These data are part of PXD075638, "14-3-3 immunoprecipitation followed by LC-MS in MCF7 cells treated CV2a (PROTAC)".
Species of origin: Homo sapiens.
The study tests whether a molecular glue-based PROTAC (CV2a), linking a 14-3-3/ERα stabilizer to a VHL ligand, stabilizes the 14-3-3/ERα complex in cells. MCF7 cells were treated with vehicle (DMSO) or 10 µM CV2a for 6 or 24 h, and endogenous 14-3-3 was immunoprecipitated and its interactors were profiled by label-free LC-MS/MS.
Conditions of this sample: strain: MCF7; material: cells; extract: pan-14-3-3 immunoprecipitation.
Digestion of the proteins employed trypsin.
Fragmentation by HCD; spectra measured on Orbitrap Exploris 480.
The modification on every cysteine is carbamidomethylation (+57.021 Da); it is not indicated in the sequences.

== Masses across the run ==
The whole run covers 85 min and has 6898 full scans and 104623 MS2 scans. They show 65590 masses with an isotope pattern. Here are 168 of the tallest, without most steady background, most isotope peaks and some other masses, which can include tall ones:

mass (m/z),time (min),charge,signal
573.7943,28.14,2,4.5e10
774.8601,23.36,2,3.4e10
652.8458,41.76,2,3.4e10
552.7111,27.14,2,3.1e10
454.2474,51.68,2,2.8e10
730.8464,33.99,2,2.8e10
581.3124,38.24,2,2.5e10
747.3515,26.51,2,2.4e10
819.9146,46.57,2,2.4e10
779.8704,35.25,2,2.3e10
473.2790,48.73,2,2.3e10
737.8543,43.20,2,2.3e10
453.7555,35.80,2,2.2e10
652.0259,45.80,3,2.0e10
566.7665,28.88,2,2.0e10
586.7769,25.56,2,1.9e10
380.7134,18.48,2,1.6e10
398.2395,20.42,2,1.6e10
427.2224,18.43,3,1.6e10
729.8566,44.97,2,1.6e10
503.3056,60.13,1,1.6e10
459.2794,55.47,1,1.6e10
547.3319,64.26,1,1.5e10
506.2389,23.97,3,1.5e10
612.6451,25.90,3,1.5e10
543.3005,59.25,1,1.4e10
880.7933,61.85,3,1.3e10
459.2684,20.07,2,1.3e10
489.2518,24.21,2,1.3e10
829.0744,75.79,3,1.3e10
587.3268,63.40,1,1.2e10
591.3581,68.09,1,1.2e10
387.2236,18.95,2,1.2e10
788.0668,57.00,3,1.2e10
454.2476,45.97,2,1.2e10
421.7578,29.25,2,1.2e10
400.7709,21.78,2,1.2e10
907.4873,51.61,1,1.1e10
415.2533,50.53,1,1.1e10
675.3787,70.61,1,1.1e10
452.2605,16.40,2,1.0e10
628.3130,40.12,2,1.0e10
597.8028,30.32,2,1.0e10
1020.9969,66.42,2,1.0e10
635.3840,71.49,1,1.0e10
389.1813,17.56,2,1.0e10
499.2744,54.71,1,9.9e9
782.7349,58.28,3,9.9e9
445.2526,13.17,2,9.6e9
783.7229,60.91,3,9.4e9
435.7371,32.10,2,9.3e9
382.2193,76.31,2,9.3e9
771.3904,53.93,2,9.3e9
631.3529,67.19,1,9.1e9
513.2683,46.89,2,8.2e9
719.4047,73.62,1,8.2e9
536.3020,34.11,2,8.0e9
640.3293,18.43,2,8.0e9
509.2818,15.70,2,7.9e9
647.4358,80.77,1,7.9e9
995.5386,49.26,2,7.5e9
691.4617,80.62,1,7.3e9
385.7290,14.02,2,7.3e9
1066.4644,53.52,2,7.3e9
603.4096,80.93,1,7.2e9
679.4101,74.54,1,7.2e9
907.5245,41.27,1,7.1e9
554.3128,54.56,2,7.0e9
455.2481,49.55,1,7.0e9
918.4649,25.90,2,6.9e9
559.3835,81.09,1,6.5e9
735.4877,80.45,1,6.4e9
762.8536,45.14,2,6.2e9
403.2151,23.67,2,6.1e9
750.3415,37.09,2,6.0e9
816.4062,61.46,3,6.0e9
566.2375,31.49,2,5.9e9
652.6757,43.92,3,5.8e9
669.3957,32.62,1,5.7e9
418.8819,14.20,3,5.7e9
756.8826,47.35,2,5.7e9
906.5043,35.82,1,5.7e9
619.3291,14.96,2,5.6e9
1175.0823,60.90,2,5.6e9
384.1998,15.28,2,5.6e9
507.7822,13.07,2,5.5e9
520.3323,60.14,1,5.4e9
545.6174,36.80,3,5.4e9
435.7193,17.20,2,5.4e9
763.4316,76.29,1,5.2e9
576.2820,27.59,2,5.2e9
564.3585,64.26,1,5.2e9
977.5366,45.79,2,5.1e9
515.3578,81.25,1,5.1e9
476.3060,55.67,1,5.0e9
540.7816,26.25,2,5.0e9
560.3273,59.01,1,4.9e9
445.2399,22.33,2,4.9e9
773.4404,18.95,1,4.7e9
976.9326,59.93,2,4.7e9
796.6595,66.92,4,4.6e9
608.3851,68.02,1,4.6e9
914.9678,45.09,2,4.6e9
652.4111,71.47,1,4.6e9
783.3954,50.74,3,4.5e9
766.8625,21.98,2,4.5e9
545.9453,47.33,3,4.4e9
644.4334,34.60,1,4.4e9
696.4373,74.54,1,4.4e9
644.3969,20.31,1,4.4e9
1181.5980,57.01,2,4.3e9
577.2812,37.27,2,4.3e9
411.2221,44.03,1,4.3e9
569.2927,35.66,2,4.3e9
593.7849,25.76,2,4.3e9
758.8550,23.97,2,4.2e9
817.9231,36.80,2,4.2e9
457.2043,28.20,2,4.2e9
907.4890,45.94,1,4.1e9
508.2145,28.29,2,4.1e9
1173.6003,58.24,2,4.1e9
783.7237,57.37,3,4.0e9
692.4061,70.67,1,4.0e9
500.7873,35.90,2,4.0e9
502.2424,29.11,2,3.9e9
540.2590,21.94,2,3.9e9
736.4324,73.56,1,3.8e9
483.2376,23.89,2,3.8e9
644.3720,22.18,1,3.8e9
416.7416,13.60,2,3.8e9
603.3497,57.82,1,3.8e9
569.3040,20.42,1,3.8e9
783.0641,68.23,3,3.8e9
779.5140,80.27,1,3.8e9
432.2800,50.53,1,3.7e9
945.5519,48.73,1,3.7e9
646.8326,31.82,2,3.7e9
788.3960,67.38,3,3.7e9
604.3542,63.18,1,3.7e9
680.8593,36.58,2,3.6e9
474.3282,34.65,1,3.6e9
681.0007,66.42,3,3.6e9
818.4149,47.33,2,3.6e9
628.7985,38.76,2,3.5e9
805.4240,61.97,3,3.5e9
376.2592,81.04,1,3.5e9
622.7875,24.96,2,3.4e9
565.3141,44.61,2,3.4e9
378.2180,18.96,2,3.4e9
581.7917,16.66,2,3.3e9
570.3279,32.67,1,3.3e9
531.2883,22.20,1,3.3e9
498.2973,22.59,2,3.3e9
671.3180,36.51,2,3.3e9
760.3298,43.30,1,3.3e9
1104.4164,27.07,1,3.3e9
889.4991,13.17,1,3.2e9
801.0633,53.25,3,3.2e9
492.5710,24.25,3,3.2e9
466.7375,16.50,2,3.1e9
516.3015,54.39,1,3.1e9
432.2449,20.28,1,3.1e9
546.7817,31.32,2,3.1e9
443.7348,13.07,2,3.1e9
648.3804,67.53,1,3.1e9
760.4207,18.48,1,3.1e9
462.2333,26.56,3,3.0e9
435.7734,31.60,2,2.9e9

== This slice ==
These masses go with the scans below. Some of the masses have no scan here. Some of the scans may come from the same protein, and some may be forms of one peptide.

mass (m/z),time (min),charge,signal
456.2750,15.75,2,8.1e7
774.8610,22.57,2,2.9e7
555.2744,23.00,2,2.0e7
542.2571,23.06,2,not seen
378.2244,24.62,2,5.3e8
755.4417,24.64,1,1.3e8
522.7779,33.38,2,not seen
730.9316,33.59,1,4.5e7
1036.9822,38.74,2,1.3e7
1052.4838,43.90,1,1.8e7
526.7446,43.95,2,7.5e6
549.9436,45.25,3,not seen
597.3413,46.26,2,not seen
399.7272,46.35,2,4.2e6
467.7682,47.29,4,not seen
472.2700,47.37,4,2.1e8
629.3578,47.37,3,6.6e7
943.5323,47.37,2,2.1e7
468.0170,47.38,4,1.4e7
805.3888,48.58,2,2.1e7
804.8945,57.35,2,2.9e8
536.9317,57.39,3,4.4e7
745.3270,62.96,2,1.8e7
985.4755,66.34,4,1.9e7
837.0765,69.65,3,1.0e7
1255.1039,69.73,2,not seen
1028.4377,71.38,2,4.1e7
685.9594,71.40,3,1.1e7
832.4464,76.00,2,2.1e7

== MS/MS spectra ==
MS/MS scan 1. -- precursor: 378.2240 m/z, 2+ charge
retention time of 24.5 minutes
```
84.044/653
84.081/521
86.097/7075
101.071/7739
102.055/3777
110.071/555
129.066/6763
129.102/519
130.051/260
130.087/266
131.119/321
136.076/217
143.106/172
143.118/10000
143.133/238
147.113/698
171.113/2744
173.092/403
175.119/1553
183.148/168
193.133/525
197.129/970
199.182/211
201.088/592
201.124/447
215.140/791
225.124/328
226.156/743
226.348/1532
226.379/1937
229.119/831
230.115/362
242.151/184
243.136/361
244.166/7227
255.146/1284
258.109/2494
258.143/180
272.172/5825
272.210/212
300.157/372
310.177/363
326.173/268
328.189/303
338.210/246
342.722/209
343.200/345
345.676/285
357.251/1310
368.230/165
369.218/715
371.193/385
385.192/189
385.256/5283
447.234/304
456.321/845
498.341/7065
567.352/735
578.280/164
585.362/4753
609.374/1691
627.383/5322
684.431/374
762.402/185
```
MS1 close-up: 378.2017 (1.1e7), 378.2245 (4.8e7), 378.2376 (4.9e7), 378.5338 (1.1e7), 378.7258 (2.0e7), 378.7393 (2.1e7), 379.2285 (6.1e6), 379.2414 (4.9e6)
Fragment matches:
- a2, 101.071
- immonium L/I, 86.097
- y4, 498.341
- b2, 129.066
- y2, 272.172
- y5, 627.383
- y3, 385.256
- immonium E, 102.055
- b3, 258.109
- y5-H2O, 609.374
- y1, 175.119
- y2-NH3, 255.146
- int EI-CO, 215.140
- precursor-H2O²⁺, 369.218
- immonium E-H2O, 84.044
- int AE, 201.088
- int AE-CO, 173.092
- b4, 371.193
- a3, 230.115
- int EI, 243.136
- a4, 343.200
- int EI-H2O, 225.124
- y3-NH3, 368.230
Best match: GAEILPR (very high)
From: Unconventional myosin-VI (MYO6, Q9UM54)
Looks chimeric with: AVEVLPK, 2+, precursor 378.24. Ions: y1 147.113, b2 171.113, y2 244.166, b3 300.157, y3 357.251, y4 456.321, y5 585.362, y6 684.431

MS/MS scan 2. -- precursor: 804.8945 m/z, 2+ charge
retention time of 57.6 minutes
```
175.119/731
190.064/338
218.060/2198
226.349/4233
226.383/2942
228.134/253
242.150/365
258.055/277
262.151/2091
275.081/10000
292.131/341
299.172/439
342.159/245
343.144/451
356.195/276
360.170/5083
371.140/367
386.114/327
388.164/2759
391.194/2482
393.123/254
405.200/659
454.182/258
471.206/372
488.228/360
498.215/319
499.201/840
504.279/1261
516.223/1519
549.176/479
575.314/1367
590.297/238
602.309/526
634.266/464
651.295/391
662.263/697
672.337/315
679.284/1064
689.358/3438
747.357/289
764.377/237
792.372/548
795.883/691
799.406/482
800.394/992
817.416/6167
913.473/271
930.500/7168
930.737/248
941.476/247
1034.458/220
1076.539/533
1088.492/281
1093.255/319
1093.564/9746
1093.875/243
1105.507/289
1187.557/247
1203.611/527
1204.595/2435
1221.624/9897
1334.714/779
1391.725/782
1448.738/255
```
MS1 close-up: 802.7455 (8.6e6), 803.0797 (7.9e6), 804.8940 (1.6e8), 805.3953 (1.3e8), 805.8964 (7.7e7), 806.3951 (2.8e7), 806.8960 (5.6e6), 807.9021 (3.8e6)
Fragment matches:
- b3, 275.081
- y10, 1221.624
- y9, 1093.564
- y8, 930.500
- y7, 817.416
- a4, 360.170
- y6, 689.358
- b4, 388.164
- y3, 391.194
- y10-NH3, 1204.595
- b2, 218.060
- y2, 262.151
- b5, 516.223
- y5, 575.314
- y4, 504.279
- b6, 679.284
- y7-NH3, 800.394
- b5-NH3, 499.201
- y12, 1391.725
- y11, 1334.714
- y1, 175.119
- b6-NH3, 662.263
- precursor-H2O²⁺, 795.883
- b7, 792.372
- y9-NH3, 1076.539
- y10-H2O, 1203.611
- y10-H2O²⁺, 602.309
- y7-H2O, 799.406
- int GIQ, 299.172
- a6, 651.295
- int IQ, 242.150
- a5, 488.228
- int QY, 292.131
- a2, 190.064
- b5-H2O, 498.215
- y6-NH3, 672.337
- b10, 1105.507
- b10-NH3, 1088.492
- int LQN, 356.195
- y8-NH3, 913.473
- y13, 1448.738
- int GGI, 228.134
- a7, 764.377
Best match: CGGIQYLQNAIESR (very high)
From: Unconventional myosin-VI (MYO6, Q9UM54)

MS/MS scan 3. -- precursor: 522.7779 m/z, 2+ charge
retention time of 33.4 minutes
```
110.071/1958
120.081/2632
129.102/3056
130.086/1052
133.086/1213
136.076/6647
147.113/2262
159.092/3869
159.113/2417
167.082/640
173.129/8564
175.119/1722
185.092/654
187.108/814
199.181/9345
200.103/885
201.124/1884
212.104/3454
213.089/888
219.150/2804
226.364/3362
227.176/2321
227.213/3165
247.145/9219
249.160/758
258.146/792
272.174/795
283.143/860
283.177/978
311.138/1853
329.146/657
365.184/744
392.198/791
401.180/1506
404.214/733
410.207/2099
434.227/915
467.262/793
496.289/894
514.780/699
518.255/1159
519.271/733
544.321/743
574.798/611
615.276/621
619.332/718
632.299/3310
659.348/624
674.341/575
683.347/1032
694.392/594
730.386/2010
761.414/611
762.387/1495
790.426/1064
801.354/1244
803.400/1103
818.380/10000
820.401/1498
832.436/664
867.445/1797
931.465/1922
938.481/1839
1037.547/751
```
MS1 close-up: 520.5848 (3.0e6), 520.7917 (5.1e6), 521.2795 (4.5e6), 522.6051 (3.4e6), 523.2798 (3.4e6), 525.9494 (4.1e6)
Fragment matches:
- y6, 818.380
- a2, 199.181
- immonium W, 159.092
- y5, 632.299
- y1-H2O, 129.102
- b2, 227.176
- y1, 147.113
- y7, 931.465
- y6-NH3²⁺, 401.180
- y6-NH3, 801.354
- y4, 518.255
- y1-NH3, 130.086
- y2-H2O, 258.146
- y3, 404.214
- y5-NH3, 615.276
Best match: LLWNNQEK (high)
From: Neurofibromin (NF1, P21359)
Looks chimeric with: SLEAQVAHADQQLR, 3+, precursor 522.61. Ions: y1 175.119, b2 201.124, y4 544.321, y5 659.348, y6 730.386, y7 867.445, y8 938.481, y9 1037.547

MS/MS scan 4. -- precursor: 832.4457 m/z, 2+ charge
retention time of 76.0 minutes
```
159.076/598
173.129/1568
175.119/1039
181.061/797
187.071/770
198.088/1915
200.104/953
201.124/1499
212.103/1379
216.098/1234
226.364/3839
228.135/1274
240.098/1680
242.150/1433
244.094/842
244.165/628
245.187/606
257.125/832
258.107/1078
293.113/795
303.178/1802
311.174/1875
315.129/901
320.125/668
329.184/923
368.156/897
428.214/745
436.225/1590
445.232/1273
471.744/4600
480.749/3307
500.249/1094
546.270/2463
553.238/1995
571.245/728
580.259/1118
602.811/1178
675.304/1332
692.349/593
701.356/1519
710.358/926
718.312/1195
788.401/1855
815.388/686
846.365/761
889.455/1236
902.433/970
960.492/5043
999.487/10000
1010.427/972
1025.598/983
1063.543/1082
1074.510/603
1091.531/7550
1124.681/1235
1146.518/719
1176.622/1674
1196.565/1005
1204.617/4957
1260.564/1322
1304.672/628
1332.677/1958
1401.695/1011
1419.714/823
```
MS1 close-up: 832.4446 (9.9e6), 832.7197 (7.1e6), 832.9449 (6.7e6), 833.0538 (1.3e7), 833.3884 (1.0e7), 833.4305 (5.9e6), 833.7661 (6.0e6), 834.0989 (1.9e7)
Fragment matches:
- b10, 1091.531
- b9, 960.492
- b11, 1204.617
- b9-H2O²⁺, 471.744
- b9²⁺, 480.749
- b10²⁺, 546.270
- b12, 1332.677
- int QS-H2O, 198.088
- int LQS-H2O, 311.174
- b7, 788.401
- a11, 1176.622
- int SL-CO, 173.129
- b13-H2O²⁺, 701.356
- int SL, 201.124
- int LQ, 242.150
- b8²⁺, 445.232
- b8, 889.455
- int QS, 216.098
- b11²⁺, 602.811
- a10, 1063.543
- b13-H2O, 1401.695
- b2, 200.104
- b13²⁺, 710.358
- int LQS, 329.184
- b13, 1419.714
- y2, 245.187
- b10-NH3, 1074.510
Best match: QARPTYATAMLQSLL (very high)
From: Unconventional myosin-VI (MYO6, Q9UM54)

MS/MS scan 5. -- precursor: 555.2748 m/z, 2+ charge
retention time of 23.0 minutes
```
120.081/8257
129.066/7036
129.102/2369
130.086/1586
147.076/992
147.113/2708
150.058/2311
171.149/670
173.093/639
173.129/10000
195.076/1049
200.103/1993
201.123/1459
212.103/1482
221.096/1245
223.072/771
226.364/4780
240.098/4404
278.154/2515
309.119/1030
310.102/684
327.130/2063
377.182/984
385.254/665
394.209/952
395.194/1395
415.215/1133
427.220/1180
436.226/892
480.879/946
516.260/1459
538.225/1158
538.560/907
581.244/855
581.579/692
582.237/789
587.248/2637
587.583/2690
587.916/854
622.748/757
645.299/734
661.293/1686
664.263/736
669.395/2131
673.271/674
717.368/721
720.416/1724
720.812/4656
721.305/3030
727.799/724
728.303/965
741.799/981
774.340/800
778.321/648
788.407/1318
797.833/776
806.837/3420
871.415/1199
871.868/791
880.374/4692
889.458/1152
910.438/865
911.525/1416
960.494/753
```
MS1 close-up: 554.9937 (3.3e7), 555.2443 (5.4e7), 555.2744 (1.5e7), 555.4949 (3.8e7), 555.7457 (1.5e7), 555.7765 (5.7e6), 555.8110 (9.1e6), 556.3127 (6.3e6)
Against scan 4, the neutral mass is about 554.34 Da lighter. Recurring here: scan 4's b2, b7, b8 and b9.
Fragment matches:
- y1, 150.058
- b2, 200.103
- b7, 788.407
- y2, 221.096
- b8, 889.458
- b4-NH3, 436.226
- y8, 910.438
- b9, 960.494
- b6, 717.368
Best match: QARPTYATAM (low)
From: Unconventional myosin-VI (MYO6, Q9UM54), if the peptide is right

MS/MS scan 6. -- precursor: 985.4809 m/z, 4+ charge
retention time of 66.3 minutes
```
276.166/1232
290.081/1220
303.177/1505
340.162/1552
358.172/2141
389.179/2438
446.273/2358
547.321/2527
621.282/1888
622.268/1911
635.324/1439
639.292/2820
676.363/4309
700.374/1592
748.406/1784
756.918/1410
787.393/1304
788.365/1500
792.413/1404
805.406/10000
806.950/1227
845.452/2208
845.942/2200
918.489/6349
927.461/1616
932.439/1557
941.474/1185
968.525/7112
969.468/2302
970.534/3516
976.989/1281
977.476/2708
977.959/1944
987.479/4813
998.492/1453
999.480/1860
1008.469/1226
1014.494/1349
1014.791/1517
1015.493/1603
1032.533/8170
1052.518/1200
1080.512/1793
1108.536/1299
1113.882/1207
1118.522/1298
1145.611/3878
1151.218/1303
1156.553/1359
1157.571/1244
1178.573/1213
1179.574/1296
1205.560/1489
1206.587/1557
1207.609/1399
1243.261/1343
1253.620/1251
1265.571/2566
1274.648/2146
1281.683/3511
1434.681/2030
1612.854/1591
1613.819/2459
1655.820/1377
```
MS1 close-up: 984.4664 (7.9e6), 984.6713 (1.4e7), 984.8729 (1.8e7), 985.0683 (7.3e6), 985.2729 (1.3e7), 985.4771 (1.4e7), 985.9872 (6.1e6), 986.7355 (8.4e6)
Fragment matches:
- y7, 805.406
- y9, 1032.533
- y8, 918.489
- y26³⁺, 987.479
- y6, 676.363
- y10, 1145.611
- b5, 639.292
- y5, 547.321
- y4, 446.273
- y11, 1274.648
- y12, 1434.681
- b5-NH3, 622.268
- b5-H2O, 621.282
- b13-NH3²⁺, 748.406
- b12²⁺, 700.374
- b11-NH3²⁺, 635.324
- b13²⁺, 756.918
- b10-NH3, 1156.553
- y7-H2O, 787.393
- y2, 276.166
- int CE, 290.081
Best match: QMELHPDKPPILLVAGKDDM[Oxidation]EMCELNLEETGLTR (low) or QMELHPDKPPILLVAGKDDMEM[Oxidation]CELNLEETGLTR (low)
From: Unconventional myosin-VI (MYO6, Q9UM54)

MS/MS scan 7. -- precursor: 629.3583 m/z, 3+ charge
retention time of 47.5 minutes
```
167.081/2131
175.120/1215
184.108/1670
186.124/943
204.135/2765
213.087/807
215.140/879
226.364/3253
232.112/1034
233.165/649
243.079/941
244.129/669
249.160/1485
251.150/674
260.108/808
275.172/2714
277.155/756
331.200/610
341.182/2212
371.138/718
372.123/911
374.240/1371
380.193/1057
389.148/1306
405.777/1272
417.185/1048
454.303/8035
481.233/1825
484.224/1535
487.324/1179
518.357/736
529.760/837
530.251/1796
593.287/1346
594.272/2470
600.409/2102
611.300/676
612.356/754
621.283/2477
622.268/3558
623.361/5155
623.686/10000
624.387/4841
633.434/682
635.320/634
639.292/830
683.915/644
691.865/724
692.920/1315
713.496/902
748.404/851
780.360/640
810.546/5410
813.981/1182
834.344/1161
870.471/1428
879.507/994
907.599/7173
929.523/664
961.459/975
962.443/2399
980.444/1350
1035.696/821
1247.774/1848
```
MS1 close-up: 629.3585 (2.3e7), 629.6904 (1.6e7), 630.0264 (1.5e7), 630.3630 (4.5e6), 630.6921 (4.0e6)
Fragment matches:
- precursor-NH3³⁺, 623.686
- y9²⁺, 454.303
- y9, 907.599
- y8, 810.546
- precursor-H2O³⁺, 623.361
- y12²⁺, 624.387
- b5-NH3, 622.268
- y2, 204.135
- y3, 275.172
- b5-H2O, 621.283
- b8-NH3, 962.443
- int PDK, 341.182
- y6, 600.409
- y12, 1247.774
- b8-H2O²⁺, 481.233
- b9-NH3²⁺, 530.251
- b4-H2O, 484.224
- y4, 374.240
- y13²⁺, 692.920
- b3, 389.148
- y8²⁺, 405.777
- y15²⁺, 813.981
- y5, 487.324
- b7-NH3, 834.344
- int ELH, 380.193
- b7-H2O²⁺, 417.185
- a2, 232.112
- y16²⁺, 879.507
- b8-H2O, 961.459
- y2-H2O, 186.124
- b2-NH3, 243.079
- b3-NH3, 372.123
- y7, 713.496
- b13-NH3²⁺, 748.404
- b9-H2O²⁺, 529.760
- b5, 639.292
- y10, 1035.696
- b2, 260.108
- int PD, 213.087
- b12-NH3²⁺, 691.865
- b3-H2O, 371.138
- int PPILLV, 633.434
- a5, 611.300
- int LH, 251.150
- int DK, 244.129
- y13-H2O²⁺, 683.915
- b11-NH3²⁺, 635.320
Best match: QMELHPDKPPILLVAGK (very high)
From: Unconventional myosin-VI (MYO6, Q9UM54)

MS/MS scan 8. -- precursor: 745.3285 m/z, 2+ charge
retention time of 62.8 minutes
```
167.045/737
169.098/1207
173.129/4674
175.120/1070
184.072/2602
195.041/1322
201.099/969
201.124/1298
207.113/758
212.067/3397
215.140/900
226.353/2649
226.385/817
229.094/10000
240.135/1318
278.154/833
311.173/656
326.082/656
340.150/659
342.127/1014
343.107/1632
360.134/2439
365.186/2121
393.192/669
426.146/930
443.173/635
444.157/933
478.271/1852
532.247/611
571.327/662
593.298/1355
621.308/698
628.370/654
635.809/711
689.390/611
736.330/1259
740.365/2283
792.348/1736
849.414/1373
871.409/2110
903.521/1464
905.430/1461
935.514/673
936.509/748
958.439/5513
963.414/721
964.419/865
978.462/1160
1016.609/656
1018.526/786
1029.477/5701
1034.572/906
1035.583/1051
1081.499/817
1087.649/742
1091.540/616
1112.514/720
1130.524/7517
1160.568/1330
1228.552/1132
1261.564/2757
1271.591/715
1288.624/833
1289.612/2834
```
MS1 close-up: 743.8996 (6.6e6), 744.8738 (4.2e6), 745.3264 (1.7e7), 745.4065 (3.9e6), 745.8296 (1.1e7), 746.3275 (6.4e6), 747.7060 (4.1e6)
Fragment matches:
- b2, 229.094
- y10, 1130.524
- y9, 1029.477
- y8, 958.439
- int LS-CO, 173.129
- b2-NH3, 212.067
- y11, 1261.564
- b3, 360.134
- y6, 740.365
- y3, 365.186
- y7, 871.409
- y4, 478.271
- b3-NH3, 343.107
- y5, 593.298
- int LS, 201.124
- precursor-H2O²⁺, 736.330
- b3-H2O, 342.127
- a2, 201.099
- b4-NH3, 444.157
- y2, 278.154
- y10-H2O, 1112.514
- b4-H2O, 443.173
Best match: NNMTASMFDLSMK (very high)
From: Rab11 family-interacting protein 1 (RAB11FIP1, Q6WKZ4) (or a close relative)

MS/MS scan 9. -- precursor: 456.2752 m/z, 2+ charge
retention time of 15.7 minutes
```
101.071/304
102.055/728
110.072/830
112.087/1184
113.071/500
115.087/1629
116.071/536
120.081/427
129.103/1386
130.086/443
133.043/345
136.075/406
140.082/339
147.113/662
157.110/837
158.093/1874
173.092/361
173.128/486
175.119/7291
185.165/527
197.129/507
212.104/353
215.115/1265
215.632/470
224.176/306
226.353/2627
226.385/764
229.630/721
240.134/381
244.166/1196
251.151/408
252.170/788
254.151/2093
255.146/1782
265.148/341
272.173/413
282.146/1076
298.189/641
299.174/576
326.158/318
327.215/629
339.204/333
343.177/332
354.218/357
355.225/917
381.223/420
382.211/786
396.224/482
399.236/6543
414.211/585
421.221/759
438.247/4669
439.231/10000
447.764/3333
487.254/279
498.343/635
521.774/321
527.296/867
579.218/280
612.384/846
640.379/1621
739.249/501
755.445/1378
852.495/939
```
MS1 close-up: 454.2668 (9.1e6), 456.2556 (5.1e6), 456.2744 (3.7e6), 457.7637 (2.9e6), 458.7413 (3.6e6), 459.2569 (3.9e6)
Compared with scan 1, the neutral mass is about 156.10 Da heavier. Shared peaks include that scan's y1, y2 and y4. Shifted by that mass: that scan's b3 to 414.211 (b4 here), b4 to 527.296 (b5 here).
Fragment matches:
- y1, 175.119
- precursor-NH3²⁺, 447.764
- y1-NH3, 158.093
- y2-NH3, 255.146
- b6, 640.379
- y7, 755.445
- immonium R-NH3, 112.087
- b5, 527.296
- a6, 612.384
- y1-H2O, 157.110
- immonium E, 102.055
- y4, 498.343
- b4, 414.211
- y2, 272.173
Best match: RGAEILPR (high)
From: Unconventional myosin-VI (MYO6, Q9UM54)

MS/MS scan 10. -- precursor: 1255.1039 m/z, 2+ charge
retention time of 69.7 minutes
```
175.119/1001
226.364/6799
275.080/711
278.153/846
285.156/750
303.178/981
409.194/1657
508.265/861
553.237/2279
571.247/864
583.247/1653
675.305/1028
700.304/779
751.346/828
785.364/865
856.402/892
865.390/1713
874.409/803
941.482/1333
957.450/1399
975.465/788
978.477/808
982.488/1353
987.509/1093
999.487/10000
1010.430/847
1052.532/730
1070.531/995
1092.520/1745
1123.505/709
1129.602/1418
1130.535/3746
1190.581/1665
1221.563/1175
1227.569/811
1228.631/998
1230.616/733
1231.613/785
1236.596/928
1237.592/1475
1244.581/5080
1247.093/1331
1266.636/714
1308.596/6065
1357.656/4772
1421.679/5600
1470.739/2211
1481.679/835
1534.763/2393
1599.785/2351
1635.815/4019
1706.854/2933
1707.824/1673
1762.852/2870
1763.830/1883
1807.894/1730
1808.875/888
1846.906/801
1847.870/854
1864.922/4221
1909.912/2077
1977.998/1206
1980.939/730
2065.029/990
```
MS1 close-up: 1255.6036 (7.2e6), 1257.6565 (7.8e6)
Fragment matches:
- y11, 1308.596
- y12, 1421.679
- y17, 1864.922
- y14, 1635.815
- y15, 1706.854
- y13, 1534.763
- y9, 1092.520
- y16, 1807.894
- y7, 865.390
- y3, 409.194
- b10-H2O, 957.450
- y18, 1977.998
- y10, 1221.563
- b11-H2O, 1070.531
- y19, 2065.029
- b9-H2O, 856.402
- b8-H2O, 785.364
- y4, 508.265
- y2, 278.153
- y6, 751.346
- y8, 978.477
- b9, 874.409
- y17-H2O, 1846.906
- b10, 975.465
- b3, 285.156
Best match: VANCSLGTATIISENLNNEVMMK (very high)
From: Rab11 family-interacting protein 1 (RAB11FIP1, Q6WKZ4)

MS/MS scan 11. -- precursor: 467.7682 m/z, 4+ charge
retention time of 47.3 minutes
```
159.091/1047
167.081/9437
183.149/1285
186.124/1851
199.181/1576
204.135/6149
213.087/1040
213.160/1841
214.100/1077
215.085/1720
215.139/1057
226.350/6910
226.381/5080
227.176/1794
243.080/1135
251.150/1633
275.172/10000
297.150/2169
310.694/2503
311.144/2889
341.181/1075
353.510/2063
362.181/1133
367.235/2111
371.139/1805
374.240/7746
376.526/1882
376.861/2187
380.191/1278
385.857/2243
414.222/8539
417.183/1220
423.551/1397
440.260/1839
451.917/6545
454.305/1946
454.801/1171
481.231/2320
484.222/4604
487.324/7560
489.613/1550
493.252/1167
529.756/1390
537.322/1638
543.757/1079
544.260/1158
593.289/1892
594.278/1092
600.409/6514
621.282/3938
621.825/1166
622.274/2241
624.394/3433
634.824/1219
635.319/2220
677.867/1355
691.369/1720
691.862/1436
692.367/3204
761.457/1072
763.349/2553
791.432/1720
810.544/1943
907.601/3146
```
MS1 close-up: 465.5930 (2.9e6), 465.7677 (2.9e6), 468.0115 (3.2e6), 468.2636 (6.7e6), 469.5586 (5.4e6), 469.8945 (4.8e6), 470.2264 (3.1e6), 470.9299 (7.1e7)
Relative to scan 7, the neutral mass is about 18.01 Da lighter. Shared peaks include that scan's y3, y4, y5, y6, y8, y9, y9²⁺ and y12²⁺. Moved by the same mass: scan 7's b3 to 371.139, b5 to 621.282.
Fragment matches:
- y3, 275.172
- y4, 374.240
- y5, 487.324
- y6, 600.409
- y2, 204.135
- b4, 484.222
- b5, 621.282
- y12²⁺, 624.394
- y9, 907.601
- b5²⁺, 311.144
- b8²⁺, 481.231
- b10³⁺, 385.857
- b9³⁺, 353.510
- y9²⁺, 454.305
- y8, 810.544
- a5, 593.289
- y2-H2O, 186.124
- int LV, 213.160
- b3, 371.139
- int IL, 227.176
- b12²⁺, 691.369
- int LH, 251.150
- int IL-CO, 199.181
- b11³⁺, 423.551
- b9²⁺, 529.756
- b7²⁺, 417.183
- b11²⁺, 634.824
- b2-NH3, 243.080
- int E[Dehydrated]LH, 362.181
- int PDK, 341.181
- int PD, 213.087
Best match: QME[Dehydrated]LHPDKPPILLVAGK (moderate) or QMELHPD[Dehydrated]KPPILLVAGK (very low)
From: Unconventional myosin-VI (MYO6, Q9UM54)

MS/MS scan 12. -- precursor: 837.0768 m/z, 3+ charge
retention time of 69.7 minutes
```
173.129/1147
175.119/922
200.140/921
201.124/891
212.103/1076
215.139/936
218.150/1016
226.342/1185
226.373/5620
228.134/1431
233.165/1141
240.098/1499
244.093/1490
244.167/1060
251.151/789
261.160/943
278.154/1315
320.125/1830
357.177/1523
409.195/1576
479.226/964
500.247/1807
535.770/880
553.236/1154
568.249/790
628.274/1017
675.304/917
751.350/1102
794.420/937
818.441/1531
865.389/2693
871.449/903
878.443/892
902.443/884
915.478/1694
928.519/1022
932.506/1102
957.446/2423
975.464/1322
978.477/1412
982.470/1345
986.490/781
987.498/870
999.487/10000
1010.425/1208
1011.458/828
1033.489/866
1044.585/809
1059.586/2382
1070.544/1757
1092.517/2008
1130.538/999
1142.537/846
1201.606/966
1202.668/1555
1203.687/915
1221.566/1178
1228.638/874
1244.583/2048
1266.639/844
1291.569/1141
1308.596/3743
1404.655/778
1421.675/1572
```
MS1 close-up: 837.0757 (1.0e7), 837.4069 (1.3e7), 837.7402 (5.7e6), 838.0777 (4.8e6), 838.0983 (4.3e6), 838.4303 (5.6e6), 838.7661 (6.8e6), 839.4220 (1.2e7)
The same neutral mass as scan 10, at another charge and at about the same time. The peaks in common include scan 10's y3, y6, y7, y8, y9, y10, y11 and y12.
Fragment matches:
- y11, 1308.596
- y7, 865.389
- b10-H2O, 957.446
- y9, 1092.517
- b11-H2O, 1070.544
- y3, 409.195
- y12, 1421.675
- int ENL, 357.177
- y8, 978.477
- b10, 975.464
- y2, 278.154
- y10, 1221.566
- y11-NH3, 1291.569
- y6, 751.350
- b6-NH3, 628.274
- y12-NH3, 1404.655
Best match: VANCSLGTATIISENLNNEVMMK (high)
From: Rab11 family-interacting protein 1 (RAB11FIP1, Q6WKZ4)

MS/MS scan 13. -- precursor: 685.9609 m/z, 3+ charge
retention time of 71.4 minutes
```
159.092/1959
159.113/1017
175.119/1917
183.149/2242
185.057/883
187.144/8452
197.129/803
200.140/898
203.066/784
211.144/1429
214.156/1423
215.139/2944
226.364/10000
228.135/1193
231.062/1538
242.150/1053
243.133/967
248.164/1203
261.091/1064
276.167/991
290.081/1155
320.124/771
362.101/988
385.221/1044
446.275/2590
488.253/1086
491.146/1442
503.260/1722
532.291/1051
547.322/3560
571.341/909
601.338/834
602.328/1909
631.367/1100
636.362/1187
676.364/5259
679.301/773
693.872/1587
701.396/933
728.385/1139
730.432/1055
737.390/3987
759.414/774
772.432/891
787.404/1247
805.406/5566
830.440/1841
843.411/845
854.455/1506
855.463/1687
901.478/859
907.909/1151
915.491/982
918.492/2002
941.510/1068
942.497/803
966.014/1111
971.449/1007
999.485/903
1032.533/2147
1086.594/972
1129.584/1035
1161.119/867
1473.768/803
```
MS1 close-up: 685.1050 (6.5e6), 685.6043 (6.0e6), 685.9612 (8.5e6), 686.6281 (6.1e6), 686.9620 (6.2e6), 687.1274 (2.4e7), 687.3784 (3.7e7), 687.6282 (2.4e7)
Fragment matches:
- y7, 805.406
- y6, 676.364
- y5, 547.322
- y4, 446.275
- y9, 1032.533
- y8, 918.492
- y1, 175.119
- b2, 231.062
- b4, 491.146
- y7-H2O, 787.404
- y2, 276.167
- b3, 362.101
- a2, 203.066
Best match: DDMEMCELNLEETGLTR (very high)
From: Unconventional myosin-VI (MYO6, Q9UM54)

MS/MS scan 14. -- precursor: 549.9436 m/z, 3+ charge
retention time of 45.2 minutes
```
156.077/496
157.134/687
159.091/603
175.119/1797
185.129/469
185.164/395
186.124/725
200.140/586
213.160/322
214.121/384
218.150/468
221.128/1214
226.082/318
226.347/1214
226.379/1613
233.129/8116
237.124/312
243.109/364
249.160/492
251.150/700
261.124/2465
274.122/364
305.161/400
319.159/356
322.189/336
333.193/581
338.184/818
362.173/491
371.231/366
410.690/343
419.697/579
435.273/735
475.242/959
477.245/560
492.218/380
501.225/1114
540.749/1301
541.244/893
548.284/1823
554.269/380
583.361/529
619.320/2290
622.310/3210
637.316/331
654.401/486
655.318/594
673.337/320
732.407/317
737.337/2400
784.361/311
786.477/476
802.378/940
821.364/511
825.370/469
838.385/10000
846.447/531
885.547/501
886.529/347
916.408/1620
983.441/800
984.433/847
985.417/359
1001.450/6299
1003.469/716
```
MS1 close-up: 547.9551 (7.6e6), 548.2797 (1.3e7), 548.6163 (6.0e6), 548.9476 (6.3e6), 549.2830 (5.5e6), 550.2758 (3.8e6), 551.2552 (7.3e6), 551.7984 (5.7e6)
Fragment matches:
- y6, 619.320
- y5, 548.284
- b8, 916.408
- b7, 802.378
- b2, 251.150
- immonium W, 159.091
- b6-H2O, 655.318
- y2, 333.193
- y4, 477.245
- y8, 846.447
- b5-H2O, 554.269
- b6, 673.337
- y7, 732.407
- b7-H2O, 784.361
Best match: HLFSSTENLAAGSWK (very high)
From: Rab11 family-interacting protein 1 (RAB11FIP1, Q6WKZ4)

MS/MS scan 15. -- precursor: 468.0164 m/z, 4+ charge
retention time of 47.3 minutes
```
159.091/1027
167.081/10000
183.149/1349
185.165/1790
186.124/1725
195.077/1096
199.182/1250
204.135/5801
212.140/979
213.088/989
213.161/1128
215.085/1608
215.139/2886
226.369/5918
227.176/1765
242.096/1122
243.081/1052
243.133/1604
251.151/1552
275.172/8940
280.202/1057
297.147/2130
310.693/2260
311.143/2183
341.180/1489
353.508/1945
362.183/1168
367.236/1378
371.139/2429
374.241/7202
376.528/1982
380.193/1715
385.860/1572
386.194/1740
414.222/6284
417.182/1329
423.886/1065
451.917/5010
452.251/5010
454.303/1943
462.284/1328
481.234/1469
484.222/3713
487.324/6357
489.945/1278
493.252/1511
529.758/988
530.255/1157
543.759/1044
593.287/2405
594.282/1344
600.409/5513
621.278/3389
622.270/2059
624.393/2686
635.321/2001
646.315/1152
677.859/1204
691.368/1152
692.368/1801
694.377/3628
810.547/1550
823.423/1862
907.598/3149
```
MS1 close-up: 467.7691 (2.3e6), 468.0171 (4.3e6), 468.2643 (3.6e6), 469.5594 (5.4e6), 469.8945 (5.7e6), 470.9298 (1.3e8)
Compared with scan 7, the neutral mass is about 17.02 Da lighter. Shared peaks include that scan's y3, y4, y5, y6, y8, y9, y9²⁺ and y12²⁺. Moved by the same mass: that scan's b5 to 622.270.
Fragment matches:
- y3, 275.172
- y4, 374.241
- y5, 487.324
- y2, 204.135
- y6, 600.409
- y9, 907.598
- y12²⁺, 624.393
- b5, 622.270
- b11²⁺, 635.321
- y9²⁺, 454.303
- y2-H2O, 186.124
- int ELH, 380.193
- a2, 215.085
- y8, 810.547
- int PDK, 341.180
- y13³⁺, 462.284
- int ELH-H2O, 362.183
- b9²⁺, 530.255
- b11³⁺, 423.886
- b2, 243.081
Best match: [Gln->pyro-Glu]-QMELHPDKPPILLVAGK (high)
From: Unconventional myosin-VI (MYO6, Q9UM54)

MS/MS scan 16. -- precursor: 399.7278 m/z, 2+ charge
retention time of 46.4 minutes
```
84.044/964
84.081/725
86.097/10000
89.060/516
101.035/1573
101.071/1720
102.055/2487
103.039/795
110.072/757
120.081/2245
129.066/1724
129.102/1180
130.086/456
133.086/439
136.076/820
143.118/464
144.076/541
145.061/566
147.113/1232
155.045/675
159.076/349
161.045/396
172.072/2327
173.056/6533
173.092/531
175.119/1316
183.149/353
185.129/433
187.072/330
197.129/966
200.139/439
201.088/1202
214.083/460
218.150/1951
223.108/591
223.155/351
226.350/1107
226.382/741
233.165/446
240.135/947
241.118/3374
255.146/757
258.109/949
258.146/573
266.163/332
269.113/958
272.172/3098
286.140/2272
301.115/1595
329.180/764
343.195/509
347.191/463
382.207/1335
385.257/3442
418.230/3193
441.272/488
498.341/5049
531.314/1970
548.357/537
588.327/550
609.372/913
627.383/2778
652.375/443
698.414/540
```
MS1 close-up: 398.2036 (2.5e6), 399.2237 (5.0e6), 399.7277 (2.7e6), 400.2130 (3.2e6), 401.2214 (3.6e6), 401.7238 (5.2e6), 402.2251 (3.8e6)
Relative to scan 1, this peptide measures about 43.01 Da heavier. Recurring here: scan 1's y1, y2, y3, y4 and y5. Moved by the same mass: scan 1's b2 to 172.072, b3 to 301.115.
Fragment matches:
- immonium L/I, 86.097
- y4, 498.341
- y3, 385.257
- y2, 272.172
- y5, 627.383
- immonium E, 102.055
- b2, 172.072
- b3, 301.115
- b1, 101.035
- y1, 175.119
- immonium E-H2O, 84.044
- y5-H2O, 609.372
- y2-NH3, 255.146
- a2, 144.076
- y6, 698.414
Best match: [Carbamyl]-GAEILPR (high)
From: Unconventional myosin-VI (MYO6, Q9UM54)

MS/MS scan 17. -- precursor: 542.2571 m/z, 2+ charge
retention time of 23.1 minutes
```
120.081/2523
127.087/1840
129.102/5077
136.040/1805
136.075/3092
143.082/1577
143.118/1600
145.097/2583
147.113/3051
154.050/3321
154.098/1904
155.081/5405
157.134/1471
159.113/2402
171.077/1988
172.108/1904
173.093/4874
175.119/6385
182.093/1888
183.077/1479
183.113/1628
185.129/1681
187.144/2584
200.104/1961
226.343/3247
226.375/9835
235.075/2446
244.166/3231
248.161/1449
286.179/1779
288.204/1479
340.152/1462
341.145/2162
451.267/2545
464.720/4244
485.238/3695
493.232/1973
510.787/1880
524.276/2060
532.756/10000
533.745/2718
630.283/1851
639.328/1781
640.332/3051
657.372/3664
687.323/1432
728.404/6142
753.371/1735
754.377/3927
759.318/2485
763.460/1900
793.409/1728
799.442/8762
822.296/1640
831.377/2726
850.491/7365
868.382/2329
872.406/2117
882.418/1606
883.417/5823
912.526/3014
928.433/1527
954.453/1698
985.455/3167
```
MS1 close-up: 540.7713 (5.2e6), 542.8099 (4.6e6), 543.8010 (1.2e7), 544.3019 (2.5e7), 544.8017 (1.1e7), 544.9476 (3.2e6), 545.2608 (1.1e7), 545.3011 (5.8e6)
Fragment matches:
- y1-H2O, 129.102
- y7²⁺, 485.238
- y1, 147.113
- precursor-NH3²⁺, 533.745
- y5, 759.318
- y6, 872.406
- y4, 630.283
Best match: NPLEWHCK (high)
From: Neurofibromin (NF1, P21359)
Looks chimeric with: TALAATNPAVR, 2+, precursor 542.81. Ions: b2 173.093, y1 175.119, y6 657.372, y7 728.404, y8 799.442, y9 912.526

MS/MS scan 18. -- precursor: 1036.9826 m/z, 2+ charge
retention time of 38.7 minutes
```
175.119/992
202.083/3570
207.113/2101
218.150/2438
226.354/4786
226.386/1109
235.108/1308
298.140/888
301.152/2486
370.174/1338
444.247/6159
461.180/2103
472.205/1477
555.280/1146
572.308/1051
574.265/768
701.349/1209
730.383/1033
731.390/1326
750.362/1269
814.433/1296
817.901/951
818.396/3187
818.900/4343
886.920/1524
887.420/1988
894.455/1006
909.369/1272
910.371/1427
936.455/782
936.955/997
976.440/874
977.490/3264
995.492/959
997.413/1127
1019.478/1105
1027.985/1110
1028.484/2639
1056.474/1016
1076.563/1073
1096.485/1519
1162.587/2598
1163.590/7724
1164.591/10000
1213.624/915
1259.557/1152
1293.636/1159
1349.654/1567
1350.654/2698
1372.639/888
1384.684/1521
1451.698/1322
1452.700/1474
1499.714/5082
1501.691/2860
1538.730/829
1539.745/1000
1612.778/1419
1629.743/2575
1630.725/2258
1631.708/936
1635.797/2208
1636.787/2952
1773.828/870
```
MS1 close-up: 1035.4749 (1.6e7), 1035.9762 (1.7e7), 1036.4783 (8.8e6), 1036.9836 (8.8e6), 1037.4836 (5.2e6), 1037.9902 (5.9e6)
Fragment matches:
- y4, 444.247
- y13, 1499.714
- b2, 202.083
- y8, 977.490
- b13, 1501.691
- precursor-NH3²⁺, 1028.484
- b14, 1629.743
- b3, 301.152
- y2, 218.150
- b4, 461.180
- y15²⁺+i, 887.420
- y15²⁺, 886.920
- y12, 1384.684
- b10, 1096.485
- y7, 814.433
- y13²⁺, 750.362
- y6, 701.349
- b11, 1259.557
- y5-NH3, 555.280
- b9, 997.413
- precursor-H2O²⁺, 1027.985
- y9, 1076.563
- y5, 572.308
- y16²⁺+i, 936.955
- y10, 1213.624
- int PEA, 298.140
- b12, 1372.639
- y16²⁺, 936.455
- b5, 574.265
Best match: SNVCIN[Deamidated]GNHVYLEQPEAK (high)
From: Rab11 family-interacting protein 1 (RAB11FIP1, Q6WKZ4)

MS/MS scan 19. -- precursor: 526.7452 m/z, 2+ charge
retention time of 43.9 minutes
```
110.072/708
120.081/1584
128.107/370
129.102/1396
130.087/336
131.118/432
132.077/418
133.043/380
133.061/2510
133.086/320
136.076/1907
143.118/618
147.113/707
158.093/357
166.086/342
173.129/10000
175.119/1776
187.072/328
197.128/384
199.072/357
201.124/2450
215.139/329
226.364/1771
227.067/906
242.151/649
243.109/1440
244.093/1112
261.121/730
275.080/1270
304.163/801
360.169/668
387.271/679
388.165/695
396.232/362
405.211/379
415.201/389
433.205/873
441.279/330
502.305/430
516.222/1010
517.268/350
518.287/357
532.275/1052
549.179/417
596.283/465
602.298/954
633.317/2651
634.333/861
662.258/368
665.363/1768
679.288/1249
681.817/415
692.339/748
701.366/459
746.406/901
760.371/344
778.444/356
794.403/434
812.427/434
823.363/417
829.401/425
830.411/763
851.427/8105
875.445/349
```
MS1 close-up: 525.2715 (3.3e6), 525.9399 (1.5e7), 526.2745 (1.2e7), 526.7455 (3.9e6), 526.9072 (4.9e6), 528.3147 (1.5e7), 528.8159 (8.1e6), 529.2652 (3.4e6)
Compared with scan 2, this peptide measures about 556.30 Da lighter. The peaks in common include scan 2's b3, b4, b5 and b6. Moved by the same mass: scan 2's y6 to 133.061 (y1 here), y7 to 261.121 (y2 here).
Fragment matches:
- y1, 133.061
- immonium Y, 136.076
- y2-H2O, 243.109
- b3, 275.080
- b6, 679.288
- y2-NH3, 244.093
- b5, 516.222
- y2, 261.121
- b4, 388.165
- a4, 360.169
- a1, 133.043
- b6-NH3, 662.258
Best match: CGGIQYLQN (very high)
From: Unconventional myosin-VI (MYO6, Q9UM54)

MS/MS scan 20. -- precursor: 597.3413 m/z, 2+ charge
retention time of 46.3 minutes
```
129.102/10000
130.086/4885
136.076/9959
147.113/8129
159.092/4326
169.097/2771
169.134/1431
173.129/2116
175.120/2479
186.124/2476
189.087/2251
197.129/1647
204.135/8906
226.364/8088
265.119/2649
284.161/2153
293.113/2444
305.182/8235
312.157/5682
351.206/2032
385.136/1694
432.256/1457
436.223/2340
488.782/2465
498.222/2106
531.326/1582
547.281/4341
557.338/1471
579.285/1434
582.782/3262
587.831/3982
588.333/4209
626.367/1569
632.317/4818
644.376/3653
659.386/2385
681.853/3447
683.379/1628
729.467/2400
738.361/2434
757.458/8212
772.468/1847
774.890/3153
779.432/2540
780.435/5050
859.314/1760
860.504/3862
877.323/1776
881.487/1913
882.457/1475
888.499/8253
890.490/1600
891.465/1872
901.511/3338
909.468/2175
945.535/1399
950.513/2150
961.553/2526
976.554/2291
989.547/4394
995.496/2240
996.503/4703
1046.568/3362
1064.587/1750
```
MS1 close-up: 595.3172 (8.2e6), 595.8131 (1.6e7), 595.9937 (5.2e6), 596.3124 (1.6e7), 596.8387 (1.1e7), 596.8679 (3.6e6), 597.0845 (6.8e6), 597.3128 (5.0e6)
Fragment matches:
- y1-H2O, 129.102
- y2, 204.135
- b8, 888.499
- y3, 305.182
- b7, 757.458
- y1, 147.113
- y1-NH3, 130.086
- b9, 989.547
- precursor-NH3²⁺, 588.333
- precursor-H2O²⁺, 587.831
- a8, 860.504
- b6, 644.376
- b10, 1046.568
- a9, 961.553
- y2-H2O, 186.124
- a7, 729.467
- y4, 436.223
- b6-H2O, 626.367
- b5, 557.338
Best match: RSSLLSLMTGK via the M+1 peak (very high)
From: Rab11 family-interacting protein 1 (RAB11FIP1, Q6WKZ4)

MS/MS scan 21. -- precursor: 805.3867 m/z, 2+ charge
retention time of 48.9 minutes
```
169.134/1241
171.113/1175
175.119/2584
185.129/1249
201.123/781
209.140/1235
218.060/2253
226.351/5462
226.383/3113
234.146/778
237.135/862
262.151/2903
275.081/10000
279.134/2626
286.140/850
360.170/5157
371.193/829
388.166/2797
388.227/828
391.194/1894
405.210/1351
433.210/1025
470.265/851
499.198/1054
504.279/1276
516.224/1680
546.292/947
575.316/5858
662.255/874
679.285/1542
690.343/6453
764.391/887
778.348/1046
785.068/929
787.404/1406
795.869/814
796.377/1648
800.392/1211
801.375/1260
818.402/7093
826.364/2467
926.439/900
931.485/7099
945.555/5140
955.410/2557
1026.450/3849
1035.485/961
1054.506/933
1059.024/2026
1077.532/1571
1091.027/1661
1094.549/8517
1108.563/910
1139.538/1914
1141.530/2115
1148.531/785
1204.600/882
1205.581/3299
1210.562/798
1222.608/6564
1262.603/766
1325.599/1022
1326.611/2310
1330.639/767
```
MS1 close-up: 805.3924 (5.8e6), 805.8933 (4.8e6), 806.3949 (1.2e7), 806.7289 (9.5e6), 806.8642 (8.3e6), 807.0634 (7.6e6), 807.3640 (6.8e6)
Relative to scan 2, this peptide measures about 0.98 Da heavier. The peaks in common include scan 2's b4, b5, b6, y1, y2, y3, y4 and y5. Moved by the same mass: that scan's y6 to 690.343, y7 to 818.402, y8 to 931.485, y9 to 1094.549, y10 to 1222.608.
Fragment matches:
- b3, 275.081
- y9, 1094.549
- y8, 931.485
- y7, 818.402
- y10, 1222.608
- y6, 690.343
- y5, 575.316
- a4, 360.170
- y10-NH3, 1205.581
- y2, 262.151
- b4, 388.166
- y1, 175.119
- b2, 218.060
- y3, 391.194
- b5, 516.224
- precursor-H2O²⁺, 796.377
- y9-NH3, 1077.532
- b6, 679.285
- y4, 504.279
- y7-NH3, 801.375
- int AI, 185.129
- y7-H2O, 800.392
- int GI, 171.113
- b5-NH3, 499.198
- y10-H2O, 1204.600
- b6-NH3, 662.255
Best match: CGGIQYLQN[Deamidated]AIESR (very high)
From: Unconventional myosin-VI (MYO6, Q9UM54)

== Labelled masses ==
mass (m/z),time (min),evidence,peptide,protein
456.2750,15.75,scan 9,RGAEILPR,MYO6
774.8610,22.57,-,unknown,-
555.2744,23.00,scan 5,QARPTYATAM (uncertain),"MYO6, if the peptide is right"
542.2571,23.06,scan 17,NPLEWHCK,NF1
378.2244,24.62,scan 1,GAEILPR,MYO6
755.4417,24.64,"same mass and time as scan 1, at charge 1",GAEILPR,MYO6
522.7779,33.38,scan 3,LLWNNQEK,NF1
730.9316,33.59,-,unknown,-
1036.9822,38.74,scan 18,SNVCIN[Deamidated]GNHVYLEQPEAK,RAB11FIP1
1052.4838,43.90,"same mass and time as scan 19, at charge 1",CGGIQYLQN,MYO6
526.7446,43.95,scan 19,CGGIQYLQN,MYO6
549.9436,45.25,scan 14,HLFSSTENLAAGSWK,RAB11FIP1
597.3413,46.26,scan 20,RSSLLSLMTGK via the M+1 peak,RAB11FIP1
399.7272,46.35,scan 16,[Carbamyl]-GAEILPR,MYO6
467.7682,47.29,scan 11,QME[Dehydrated]LHPDKPPILLVAGK (site uncertain),MYO6
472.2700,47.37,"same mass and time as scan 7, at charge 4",QMELHPDKPPILLVAGK,MYO6
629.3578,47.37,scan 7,QMELHPDKPPILLVAGK,MYO6
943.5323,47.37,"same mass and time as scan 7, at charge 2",QMELHPDKPPILLVAGK,MYO6
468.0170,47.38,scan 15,[Gln->pyro-Glu]-QMELHPDKPPILLVAGK,MYO6
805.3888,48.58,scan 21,CGGIQYLQN[Deamidated]AIESR,MYO6
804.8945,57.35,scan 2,CGGIQYLQNAIESR,MYO6
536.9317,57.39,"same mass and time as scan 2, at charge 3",CGGIQYLQNAIESR,MYO6
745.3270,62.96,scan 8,NNMTASMFDLSMK,RAB11FIP1 (or a close relative)
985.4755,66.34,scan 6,QMELHPDKPPILLVAGKDDM[Oxidation]EMCELNLEETGLTR (site uncertain),MYO6
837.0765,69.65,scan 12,VANCSLGTATIISENLNNEVMMK,RAB11FIP1
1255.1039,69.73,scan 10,VANCSLGTATIISENLNNEVMMK,RAB11FIP1
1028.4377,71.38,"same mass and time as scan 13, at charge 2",DDMEMCELNLEETGLTR,MYO6
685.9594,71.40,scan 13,DDMEMCELNLEETGLTR,MYO6
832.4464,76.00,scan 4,QARPTYATAMLQSLL,MYO6

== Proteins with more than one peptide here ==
- Scans 1, 2, 4, 6, 7, 9, 11, 13, 15, 16, 19 and 21: 8 peptides of Unconventional myosin-VI (MYO6, Q9UM54). These scans cover residues 1214-1247, 1249-1256 and 1265-1293 of its 1294 residues. Scan 5 may belong here too.
- Scans 3 and 17: 2 peptides of Neurofibromin (NF1, P21359). These scans cover residues 1510-1517 and 2365-2372 of its 2839 residues.
- Scans 8, 10, 12, 14, 18 and 20: 5 peptides of Rab11 family-interacting protein 1 (RAB11FIP1, Q6WKZ4). These scans cover residues 151-163, 315-332, 353-367, 433-443 and 1189-1211 of its 1283 residues. 1 of the peptides could also come from a close relative.